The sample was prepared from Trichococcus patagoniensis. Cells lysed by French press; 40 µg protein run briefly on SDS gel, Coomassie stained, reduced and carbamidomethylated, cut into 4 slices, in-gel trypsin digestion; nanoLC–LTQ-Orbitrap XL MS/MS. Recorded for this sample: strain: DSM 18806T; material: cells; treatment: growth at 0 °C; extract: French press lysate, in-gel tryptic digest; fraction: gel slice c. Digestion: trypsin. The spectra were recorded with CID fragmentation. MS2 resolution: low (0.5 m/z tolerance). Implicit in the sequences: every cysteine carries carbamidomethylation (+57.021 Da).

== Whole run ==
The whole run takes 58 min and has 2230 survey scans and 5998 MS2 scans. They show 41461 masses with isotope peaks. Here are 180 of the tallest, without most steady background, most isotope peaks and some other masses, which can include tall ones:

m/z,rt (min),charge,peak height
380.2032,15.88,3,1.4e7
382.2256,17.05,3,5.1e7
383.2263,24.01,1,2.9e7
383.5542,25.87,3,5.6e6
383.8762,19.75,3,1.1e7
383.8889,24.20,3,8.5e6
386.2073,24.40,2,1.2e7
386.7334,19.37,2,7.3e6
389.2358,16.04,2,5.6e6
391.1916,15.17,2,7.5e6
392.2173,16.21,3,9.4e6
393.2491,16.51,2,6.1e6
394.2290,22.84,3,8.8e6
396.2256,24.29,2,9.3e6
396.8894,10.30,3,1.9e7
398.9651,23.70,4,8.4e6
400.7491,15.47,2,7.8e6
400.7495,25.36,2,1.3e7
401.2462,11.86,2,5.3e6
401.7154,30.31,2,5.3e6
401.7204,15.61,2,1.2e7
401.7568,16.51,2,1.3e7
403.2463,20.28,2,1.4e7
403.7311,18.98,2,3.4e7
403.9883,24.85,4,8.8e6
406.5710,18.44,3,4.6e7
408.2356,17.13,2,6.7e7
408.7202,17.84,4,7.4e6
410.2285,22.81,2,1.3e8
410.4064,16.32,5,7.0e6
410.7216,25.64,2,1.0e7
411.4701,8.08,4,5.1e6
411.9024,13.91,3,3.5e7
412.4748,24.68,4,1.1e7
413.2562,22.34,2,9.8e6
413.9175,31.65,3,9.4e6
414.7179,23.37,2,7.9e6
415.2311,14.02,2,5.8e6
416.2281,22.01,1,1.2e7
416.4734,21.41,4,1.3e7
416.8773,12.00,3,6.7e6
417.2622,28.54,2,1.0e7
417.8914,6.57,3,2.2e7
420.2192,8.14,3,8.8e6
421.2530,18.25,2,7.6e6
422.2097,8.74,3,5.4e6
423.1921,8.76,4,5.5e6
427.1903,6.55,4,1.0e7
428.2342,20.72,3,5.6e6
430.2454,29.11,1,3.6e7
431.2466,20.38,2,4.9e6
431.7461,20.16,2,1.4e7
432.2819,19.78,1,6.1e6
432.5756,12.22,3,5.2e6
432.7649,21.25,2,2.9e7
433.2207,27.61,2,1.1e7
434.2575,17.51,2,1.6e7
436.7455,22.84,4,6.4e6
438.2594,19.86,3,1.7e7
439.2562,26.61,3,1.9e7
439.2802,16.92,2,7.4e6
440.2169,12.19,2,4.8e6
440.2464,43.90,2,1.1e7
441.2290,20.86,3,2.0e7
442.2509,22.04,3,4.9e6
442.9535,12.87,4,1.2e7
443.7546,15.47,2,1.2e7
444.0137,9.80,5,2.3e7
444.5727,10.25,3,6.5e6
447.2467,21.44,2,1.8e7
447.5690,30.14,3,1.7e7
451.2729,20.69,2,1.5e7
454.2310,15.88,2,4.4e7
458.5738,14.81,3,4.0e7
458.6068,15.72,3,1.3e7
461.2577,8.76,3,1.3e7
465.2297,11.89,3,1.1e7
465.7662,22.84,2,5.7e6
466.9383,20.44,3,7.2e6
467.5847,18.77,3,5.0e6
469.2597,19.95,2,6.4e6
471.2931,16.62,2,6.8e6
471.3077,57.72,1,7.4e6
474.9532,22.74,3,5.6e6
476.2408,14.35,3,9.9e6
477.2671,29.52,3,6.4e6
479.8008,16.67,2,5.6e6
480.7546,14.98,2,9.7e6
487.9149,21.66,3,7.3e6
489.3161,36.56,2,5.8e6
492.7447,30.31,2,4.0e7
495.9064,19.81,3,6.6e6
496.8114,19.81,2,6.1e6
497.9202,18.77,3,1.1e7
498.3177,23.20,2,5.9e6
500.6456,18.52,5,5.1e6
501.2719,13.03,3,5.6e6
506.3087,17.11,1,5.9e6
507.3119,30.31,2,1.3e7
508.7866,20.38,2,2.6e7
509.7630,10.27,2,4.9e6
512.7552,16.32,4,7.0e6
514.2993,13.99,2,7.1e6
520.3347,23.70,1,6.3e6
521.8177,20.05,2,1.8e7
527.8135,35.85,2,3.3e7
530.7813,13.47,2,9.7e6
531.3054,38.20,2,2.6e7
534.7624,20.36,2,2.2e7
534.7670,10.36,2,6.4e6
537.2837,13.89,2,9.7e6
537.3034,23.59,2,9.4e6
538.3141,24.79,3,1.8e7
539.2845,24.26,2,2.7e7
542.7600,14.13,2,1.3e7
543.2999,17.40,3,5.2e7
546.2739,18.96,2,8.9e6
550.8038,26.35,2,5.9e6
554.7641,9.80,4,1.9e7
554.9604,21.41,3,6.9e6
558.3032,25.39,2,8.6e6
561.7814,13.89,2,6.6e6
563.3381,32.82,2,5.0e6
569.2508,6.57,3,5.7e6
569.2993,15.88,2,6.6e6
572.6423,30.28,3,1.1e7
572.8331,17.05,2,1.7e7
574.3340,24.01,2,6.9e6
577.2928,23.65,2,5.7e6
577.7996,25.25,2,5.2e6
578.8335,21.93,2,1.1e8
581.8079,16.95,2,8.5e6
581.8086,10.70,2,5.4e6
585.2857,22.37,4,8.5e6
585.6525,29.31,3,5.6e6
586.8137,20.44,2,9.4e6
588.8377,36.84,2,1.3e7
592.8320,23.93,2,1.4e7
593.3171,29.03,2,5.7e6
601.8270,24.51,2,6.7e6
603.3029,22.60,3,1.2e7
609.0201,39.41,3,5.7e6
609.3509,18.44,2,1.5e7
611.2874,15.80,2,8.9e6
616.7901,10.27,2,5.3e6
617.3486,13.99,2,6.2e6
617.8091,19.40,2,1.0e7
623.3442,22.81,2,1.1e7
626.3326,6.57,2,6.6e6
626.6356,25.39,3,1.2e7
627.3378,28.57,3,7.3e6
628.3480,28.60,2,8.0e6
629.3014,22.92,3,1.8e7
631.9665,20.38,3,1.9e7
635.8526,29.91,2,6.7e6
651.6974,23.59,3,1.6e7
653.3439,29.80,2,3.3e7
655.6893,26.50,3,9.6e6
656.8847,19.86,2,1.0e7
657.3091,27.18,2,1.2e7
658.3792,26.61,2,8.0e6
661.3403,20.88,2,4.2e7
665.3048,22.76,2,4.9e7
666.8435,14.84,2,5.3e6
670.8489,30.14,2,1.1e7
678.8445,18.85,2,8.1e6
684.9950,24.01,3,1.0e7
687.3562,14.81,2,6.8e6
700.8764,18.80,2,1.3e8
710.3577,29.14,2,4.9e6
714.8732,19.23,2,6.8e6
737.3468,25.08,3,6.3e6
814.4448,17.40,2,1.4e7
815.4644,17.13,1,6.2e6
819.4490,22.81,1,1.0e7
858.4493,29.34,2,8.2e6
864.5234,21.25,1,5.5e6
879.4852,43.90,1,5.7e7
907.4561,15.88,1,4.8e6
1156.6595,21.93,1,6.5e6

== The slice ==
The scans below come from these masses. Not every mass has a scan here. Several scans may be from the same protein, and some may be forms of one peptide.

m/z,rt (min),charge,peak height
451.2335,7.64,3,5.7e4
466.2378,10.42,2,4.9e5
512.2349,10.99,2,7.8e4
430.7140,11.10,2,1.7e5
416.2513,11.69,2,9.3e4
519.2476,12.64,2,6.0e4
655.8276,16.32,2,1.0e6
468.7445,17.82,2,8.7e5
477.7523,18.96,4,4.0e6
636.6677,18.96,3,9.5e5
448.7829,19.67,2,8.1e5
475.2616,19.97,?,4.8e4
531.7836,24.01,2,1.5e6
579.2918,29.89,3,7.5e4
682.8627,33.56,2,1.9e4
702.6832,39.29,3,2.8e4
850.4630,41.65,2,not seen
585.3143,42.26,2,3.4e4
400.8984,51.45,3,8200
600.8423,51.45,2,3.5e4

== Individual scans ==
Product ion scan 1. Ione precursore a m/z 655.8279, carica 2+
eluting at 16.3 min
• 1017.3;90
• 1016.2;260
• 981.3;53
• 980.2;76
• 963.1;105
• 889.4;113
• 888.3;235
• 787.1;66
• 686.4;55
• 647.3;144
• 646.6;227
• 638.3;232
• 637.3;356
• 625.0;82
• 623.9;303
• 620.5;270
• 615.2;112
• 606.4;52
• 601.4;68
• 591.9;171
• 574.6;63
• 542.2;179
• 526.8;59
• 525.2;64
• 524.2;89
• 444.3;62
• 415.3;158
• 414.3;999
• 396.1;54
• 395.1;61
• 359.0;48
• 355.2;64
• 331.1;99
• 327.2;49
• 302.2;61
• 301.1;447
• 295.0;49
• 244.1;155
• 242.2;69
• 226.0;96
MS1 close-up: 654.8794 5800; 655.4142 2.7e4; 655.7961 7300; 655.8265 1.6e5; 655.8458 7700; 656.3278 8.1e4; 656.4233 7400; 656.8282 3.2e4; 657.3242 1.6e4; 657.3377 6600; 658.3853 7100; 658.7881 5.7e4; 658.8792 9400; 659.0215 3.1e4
Putative IDs:
1. M[Oxidation]M[Oxidation]QTTNQIALK (prob. 99%)
Fragment assignments:
mz,ion
242.2,y2-H2O+
295.0,b2+
331.1,y3+
395.1,a3+
444.3,y4+
524.2,b4+
646.6,precursor-H2O++
686.4,y6+
787.1,y7+
888.3,y8+
889.4,y8+ M+1
980.2,b8+
981.3,b8+ M+1
1016.2,y9+
1017.3,y9+ M+1

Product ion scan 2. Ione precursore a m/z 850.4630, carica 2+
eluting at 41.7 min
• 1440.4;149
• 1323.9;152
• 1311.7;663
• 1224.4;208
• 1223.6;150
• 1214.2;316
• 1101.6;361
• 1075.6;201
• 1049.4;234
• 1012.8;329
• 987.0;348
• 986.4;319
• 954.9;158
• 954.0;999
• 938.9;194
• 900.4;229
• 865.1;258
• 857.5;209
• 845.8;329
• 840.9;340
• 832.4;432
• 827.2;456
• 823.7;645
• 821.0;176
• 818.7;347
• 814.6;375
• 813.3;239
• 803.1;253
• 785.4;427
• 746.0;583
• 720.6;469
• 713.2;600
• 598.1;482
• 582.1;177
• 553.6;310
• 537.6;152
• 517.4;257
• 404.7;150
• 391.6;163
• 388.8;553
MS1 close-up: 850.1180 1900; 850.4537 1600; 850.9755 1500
Putative IDs:
1. MQEPLFIQPVLQEK (prob. 99%)
Fragment assignments:
mz,ion
388.8,b3+
517.4,y4+
582.1,b5-NH3+
713.2,y6+
746.0,b6+
1101.6,y9+
1311.7,y11+
1440.4,y12+

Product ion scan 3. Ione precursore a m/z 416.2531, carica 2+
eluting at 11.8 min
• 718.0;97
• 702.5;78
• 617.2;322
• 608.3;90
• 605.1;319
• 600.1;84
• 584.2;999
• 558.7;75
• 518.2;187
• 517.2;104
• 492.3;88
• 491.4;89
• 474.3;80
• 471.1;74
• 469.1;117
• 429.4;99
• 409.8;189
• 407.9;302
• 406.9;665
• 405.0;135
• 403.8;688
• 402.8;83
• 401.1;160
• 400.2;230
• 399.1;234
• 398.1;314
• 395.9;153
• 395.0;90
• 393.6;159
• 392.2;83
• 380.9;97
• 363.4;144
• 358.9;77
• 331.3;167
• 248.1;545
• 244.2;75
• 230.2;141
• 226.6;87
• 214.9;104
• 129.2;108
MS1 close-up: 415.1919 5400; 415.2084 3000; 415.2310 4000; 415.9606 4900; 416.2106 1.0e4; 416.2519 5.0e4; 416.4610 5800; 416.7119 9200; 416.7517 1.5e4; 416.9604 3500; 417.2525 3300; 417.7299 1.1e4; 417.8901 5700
Putative IDs: no peptide assigned

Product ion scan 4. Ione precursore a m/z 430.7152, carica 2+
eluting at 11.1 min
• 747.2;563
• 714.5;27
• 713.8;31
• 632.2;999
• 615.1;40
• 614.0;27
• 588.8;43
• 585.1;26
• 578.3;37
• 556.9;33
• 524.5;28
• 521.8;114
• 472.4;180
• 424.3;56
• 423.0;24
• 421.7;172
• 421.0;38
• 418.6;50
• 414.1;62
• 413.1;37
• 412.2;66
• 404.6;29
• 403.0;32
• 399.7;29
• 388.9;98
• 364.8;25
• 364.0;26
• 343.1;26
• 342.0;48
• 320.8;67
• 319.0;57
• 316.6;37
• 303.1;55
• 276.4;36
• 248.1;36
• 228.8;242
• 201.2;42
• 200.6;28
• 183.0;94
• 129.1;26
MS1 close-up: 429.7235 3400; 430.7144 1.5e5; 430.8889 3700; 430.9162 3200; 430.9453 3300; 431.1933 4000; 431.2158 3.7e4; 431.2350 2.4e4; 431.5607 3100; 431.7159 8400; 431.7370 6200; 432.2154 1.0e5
Putative IDs:
1. IDCPVEK (prob. 98%)
Fragment assignments:
mz,ion
228.8,b2+
388.9,b3+
421.7,precursor-H2O++
472.4,y4+
585.1,b5+
615.1,y5-NH3+
632.2,y5+
747.2,y6+

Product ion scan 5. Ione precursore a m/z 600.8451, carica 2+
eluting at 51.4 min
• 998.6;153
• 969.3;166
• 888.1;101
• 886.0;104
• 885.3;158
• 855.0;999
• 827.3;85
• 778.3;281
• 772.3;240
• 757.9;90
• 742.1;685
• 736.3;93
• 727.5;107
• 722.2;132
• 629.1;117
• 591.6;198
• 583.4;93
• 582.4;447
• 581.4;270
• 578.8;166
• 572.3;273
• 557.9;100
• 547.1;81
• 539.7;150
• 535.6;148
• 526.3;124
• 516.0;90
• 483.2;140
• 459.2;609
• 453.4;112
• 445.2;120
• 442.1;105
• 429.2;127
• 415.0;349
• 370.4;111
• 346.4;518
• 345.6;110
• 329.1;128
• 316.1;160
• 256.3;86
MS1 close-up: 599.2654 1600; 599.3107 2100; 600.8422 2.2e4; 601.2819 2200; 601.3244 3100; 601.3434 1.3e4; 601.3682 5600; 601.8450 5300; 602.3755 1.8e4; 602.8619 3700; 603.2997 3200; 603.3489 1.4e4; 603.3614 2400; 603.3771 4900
Putative IDs:
1. MAILEAILNGR (prob. 99%)
Fragment assignments:
mz,ion
316.1,b3+
329.1,y3-NH3+
346.4,y3+
429.2,b4+
442.1,y4-NH3+
459.2,y4+
572.3,y5+
591.6,precursor-H2O++
629.1,b6+
742.1,b7+
772.3,y7+
885.3,y8+
998.6,y9+

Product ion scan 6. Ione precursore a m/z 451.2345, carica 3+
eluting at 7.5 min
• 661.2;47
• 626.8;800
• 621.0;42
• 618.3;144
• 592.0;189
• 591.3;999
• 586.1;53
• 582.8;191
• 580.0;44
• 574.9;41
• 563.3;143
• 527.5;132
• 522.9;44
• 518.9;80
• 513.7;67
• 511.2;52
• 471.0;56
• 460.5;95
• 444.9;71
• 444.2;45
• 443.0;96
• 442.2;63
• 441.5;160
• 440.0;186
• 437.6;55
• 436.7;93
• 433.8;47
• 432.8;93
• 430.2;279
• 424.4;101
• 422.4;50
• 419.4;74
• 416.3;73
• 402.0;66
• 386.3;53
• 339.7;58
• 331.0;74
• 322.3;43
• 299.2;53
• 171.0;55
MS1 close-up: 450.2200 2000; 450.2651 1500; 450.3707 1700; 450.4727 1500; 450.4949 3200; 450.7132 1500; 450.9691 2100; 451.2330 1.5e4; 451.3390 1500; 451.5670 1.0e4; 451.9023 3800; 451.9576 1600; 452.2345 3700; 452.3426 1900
Putative IDs:
1. VAKTNM[Oxidation]QM[Oxidation]LQR (prob. 99%)
Fragment assignments:
mz,ion
171.0,b2+
299.2,b3+
416.3,y3+
527.5,y8++
563.3,y4+
591.3,y9++
626.8,y10++

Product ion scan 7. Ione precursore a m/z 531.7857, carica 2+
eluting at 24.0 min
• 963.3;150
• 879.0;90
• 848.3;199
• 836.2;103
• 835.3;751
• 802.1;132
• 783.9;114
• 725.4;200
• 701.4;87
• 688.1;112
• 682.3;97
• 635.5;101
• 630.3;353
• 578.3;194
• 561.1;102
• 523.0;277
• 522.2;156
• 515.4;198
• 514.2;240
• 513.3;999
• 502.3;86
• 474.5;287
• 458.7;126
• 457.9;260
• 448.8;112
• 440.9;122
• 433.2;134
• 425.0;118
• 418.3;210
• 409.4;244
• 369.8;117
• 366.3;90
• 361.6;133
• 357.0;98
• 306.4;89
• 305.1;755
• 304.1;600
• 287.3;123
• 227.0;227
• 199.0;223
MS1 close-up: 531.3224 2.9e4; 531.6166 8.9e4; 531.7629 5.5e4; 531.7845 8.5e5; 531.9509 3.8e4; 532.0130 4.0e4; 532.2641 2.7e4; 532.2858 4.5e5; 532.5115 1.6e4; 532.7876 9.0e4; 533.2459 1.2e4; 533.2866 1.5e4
Putative IDs: no reliable match

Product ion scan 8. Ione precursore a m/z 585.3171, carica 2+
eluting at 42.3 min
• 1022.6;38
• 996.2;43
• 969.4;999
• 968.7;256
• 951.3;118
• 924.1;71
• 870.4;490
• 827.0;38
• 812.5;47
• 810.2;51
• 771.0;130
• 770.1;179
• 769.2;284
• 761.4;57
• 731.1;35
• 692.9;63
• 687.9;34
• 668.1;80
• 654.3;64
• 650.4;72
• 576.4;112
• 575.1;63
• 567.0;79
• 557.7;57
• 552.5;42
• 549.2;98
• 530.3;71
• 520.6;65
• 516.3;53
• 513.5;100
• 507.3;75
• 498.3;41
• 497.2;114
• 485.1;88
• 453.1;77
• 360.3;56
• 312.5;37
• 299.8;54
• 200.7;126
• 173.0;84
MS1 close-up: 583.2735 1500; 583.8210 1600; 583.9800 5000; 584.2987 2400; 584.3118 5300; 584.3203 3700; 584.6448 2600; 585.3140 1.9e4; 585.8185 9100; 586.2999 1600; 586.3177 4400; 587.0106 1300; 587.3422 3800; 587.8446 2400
Putative IDs:
1. TVVTDFFNVK (prob. 99%)
Fragment assignments:
mz,ion
173.0,a2+
200.7,b2+
360.3,y3+
485.1,y8++
507.3,y4+
516.3,b5+
576.4,precursor-H2O++
654.3,y5+
769.2,y6+
770.1,y6+ M+1
810.2,b7+
870.4,y7+
924.1,b8+
951.3,y8-H2O+
969.4,y8+

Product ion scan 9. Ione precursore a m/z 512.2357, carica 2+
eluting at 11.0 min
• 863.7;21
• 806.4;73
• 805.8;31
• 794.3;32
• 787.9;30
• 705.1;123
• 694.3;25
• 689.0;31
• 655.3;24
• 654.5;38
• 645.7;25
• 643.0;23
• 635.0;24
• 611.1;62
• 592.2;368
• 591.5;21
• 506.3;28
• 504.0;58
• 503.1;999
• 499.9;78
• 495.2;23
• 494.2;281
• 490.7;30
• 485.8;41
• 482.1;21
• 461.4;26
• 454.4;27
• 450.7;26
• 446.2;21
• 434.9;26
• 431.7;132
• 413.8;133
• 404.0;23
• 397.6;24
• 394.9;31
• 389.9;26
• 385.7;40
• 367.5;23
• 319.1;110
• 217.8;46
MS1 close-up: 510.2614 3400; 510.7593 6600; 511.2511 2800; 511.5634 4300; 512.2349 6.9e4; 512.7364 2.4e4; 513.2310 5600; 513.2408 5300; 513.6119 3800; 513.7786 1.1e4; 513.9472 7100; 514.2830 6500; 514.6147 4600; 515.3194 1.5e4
Putative IDs:
1. CGTLPCSTK (prob. 99%)
Fragment assignments:
mz,ion
217.8,b2+
319.1,b3+
413.8,b4-H2O+
431.7,b4+ or y8++
503.1,precursor-H2O++
592.2,y5+
689.0,b6+
705.1,y6+

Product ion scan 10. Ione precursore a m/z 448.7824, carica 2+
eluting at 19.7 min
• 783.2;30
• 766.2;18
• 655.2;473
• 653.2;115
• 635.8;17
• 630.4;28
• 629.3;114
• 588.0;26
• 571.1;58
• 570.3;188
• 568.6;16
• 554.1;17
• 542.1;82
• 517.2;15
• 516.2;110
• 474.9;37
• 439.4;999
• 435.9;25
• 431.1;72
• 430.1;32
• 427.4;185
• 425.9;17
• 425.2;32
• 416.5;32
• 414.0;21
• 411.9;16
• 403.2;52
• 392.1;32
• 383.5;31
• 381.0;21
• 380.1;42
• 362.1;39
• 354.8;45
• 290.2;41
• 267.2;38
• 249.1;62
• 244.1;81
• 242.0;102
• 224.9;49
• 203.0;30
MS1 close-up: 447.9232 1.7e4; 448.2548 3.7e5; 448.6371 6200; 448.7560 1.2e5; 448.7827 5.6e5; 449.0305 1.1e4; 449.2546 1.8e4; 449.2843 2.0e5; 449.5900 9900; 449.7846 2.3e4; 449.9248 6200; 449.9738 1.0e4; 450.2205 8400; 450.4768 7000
Putative IDs:
1. IQIQAVPK (prob. 99%)
Fragment assignments:
mz,ion
224.9,b2-NH3+
242.0,b2+
244.1,y2+
392.1,y7++
414.0,y4+
439.4,precursor-H2O++
542.1,y5+
554.1,b5+
653.2,b6+
655.2,y6+
783.2,y7+

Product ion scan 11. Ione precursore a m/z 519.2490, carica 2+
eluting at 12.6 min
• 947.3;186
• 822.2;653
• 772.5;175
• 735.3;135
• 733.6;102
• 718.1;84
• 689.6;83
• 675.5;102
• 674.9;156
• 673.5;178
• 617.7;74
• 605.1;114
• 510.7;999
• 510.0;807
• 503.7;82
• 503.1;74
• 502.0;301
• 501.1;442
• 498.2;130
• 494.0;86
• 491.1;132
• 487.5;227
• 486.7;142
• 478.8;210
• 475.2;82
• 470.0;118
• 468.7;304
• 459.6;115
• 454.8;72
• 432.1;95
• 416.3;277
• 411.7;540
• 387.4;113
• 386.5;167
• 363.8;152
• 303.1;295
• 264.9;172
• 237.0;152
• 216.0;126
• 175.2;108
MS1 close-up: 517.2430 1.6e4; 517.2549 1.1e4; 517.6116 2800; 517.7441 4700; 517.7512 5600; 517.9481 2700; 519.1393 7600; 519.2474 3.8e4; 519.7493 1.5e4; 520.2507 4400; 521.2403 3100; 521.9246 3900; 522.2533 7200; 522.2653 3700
Putative IDs:
1. TNM[Oxidation]QMLQR (prob. 80%)
2. TNMQM[Oxidation]LQR (prob. 15%)
Positional isomers that this scan does not fully resolve.
Fragment assignments under the best match:
mz,ion
175.2,y1+
216.0,b2+
303.1,y2+
411.7,y6++
416.3,y3+
468.7,y7++
491.1,b4+
510.0,precursor-H2O++
605.1,b5-NH3+
675.5,y5+
718.1,b6-NH3+
735.3,b6+
822.2,y6+

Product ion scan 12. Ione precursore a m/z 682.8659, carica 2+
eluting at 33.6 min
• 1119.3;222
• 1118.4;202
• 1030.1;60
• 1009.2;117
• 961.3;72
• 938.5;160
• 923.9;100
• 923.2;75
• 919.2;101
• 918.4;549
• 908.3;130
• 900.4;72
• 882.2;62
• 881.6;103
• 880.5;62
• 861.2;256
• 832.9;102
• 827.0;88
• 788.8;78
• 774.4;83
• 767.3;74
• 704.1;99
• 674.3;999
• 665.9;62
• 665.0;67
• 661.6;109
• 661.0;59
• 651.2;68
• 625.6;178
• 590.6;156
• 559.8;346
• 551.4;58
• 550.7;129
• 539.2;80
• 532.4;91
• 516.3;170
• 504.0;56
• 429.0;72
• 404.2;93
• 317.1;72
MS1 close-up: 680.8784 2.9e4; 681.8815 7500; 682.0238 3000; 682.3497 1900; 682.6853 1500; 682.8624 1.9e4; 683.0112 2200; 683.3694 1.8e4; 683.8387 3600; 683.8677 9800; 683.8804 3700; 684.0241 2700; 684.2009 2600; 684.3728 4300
Putative IDs:
1. FVSIGSLEQSAAR (prob. 99%)
Fragment assignments:
mz,ion
317.1,y3+
404.2,y4+
504.0,b5+
516.3,y10++
532.4,y5+
559.8,y11++
674.3,precursor-H2O++
774.4,y7+
861.2,y8+
900.4,y9-H2O+
918.4,y9+
961.3,b9+
1118.4,y11+
1119.3,b11+

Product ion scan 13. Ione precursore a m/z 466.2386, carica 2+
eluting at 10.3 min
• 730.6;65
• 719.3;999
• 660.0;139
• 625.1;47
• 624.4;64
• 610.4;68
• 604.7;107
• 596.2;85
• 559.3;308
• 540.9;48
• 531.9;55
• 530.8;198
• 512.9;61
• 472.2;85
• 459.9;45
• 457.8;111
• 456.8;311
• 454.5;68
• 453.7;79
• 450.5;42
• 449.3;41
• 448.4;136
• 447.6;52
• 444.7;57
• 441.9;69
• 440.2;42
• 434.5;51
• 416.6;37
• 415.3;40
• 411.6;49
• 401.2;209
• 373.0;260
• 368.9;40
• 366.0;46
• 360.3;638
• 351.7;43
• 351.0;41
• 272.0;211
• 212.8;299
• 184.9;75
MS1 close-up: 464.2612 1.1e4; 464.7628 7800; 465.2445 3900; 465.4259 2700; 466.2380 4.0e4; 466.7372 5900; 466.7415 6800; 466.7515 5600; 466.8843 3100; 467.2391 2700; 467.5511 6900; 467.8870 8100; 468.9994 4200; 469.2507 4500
Putative IDs: unassigned

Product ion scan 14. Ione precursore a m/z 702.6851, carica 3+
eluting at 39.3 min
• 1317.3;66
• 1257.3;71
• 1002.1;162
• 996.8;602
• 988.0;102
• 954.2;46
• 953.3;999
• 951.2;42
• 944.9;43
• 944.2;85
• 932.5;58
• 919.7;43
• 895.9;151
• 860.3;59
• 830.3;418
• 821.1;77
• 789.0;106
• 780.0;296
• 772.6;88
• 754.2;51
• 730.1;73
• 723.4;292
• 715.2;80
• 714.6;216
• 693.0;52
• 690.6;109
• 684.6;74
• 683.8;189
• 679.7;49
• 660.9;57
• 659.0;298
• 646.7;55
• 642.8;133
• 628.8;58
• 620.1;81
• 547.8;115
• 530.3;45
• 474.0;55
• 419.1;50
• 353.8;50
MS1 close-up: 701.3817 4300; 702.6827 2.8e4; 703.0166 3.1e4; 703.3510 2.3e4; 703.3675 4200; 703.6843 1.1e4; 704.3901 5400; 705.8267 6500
Putative IDs: unassigned

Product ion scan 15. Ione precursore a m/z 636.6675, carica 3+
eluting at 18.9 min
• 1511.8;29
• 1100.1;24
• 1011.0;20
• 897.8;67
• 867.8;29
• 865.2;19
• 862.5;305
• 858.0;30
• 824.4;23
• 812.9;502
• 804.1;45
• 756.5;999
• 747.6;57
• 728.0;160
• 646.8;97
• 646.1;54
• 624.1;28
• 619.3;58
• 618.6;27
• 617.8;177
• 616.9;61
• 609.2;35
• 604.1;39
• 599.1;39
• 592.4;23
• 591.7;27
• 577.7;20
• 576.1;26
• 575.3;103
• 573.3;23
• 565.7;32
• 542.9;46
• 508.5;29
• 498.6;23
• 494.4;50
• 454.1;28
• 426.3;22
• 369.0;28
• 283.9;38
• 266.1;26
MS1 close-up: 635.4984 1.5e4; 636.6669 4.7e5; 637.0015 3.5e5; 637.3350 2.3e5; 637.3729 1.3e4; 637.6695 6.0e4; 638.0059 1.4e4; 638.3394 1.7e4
Putative IDs:
1. IAVIGYGSQGHAHSQNLR (prob. 99%)
Fragment assignments:
mz,ion
283.9,b3+
454.1,b5+
575.3,y16+++
617.8,y11++
728.0,y13++
756.5,y14++
812.9,y15++
862.5,y16++
897.8,y17++

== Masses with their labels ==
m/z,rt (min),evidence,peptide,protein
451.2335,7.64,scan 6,VAKTNM[Oxidation]QM[Oxidation]LQR,pyrB
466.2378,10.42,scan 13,not assigned,-
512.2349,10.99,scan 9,CGTLPCSTK,Cdc6-like AAA superfamily ATPase (A0A2T5IQ28)
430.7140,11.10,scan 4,IDCPVEK,Pseudouridine synthase (A0A2T5ILJ4)
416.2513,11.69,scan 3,not assigned,-
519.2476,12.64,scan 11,TNM[Oxidation]QMLQR (site uncertain),pyrB
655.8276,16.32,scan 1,M[Oxidation]M[Oxidation]QTTNQIALK,pyrB
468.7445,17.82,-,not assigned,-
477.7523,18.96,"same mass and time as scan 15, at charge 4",IAVIGYGSQGHAHSQNLR,ilvC
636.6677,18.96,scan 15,IAVIGYGSQGHAHSQNLR,ilvC
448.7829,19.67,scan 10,IQIQAVPK,23S rRNA (Guanosine2251-2'-O)-methyltransferase (A0A2T5IJJ1)
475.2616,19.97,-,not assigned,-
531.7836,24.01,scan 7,not assigned,-
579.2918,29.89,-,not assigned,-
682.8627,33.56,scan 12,FVSIGSLEQSAAR,Cdc6-like AAA superfamily ATPase (A0A2T5IQ28)
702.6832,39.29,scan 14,not assigned,-
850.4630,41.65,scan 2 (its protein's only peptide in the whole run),MQEPLFIQPVLQEK,Mannose-6-phosphate isomerase (A0A2T5ID71) (rests on one peptide)
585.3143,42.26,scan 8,TVVTDFFNVK,Pseudouridine synthase (A0A2T5ILJ4)
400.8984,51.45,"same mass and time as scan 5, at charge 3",MAILEAILNGR,pyrB
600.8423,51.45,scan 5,MAILEAILNGR,pyrB

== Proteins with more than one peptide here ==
- Scans 1, 5, 6 and 11: 4 peptides of Aspartate carbamoyltransferase (pyrB, A0A2T5IL26). These scans cover residues 1-11, 174-184 and 299-309 of its 313 residues.
- Scans 4 and 8: 2 peptides of Pseudouridine synthase (C8U37_10762, A0A2T5ILJ4). These scans cover residues 82-91 and 196-202 of its 245 residues.
- Scans 9 and 12: 2 peptides of Cdc6-like AAA superfamily ATPase (C8U37_10230, A0A2T5IQ28). These scans cover residues 230-242 and 335-343 of its 394 residues.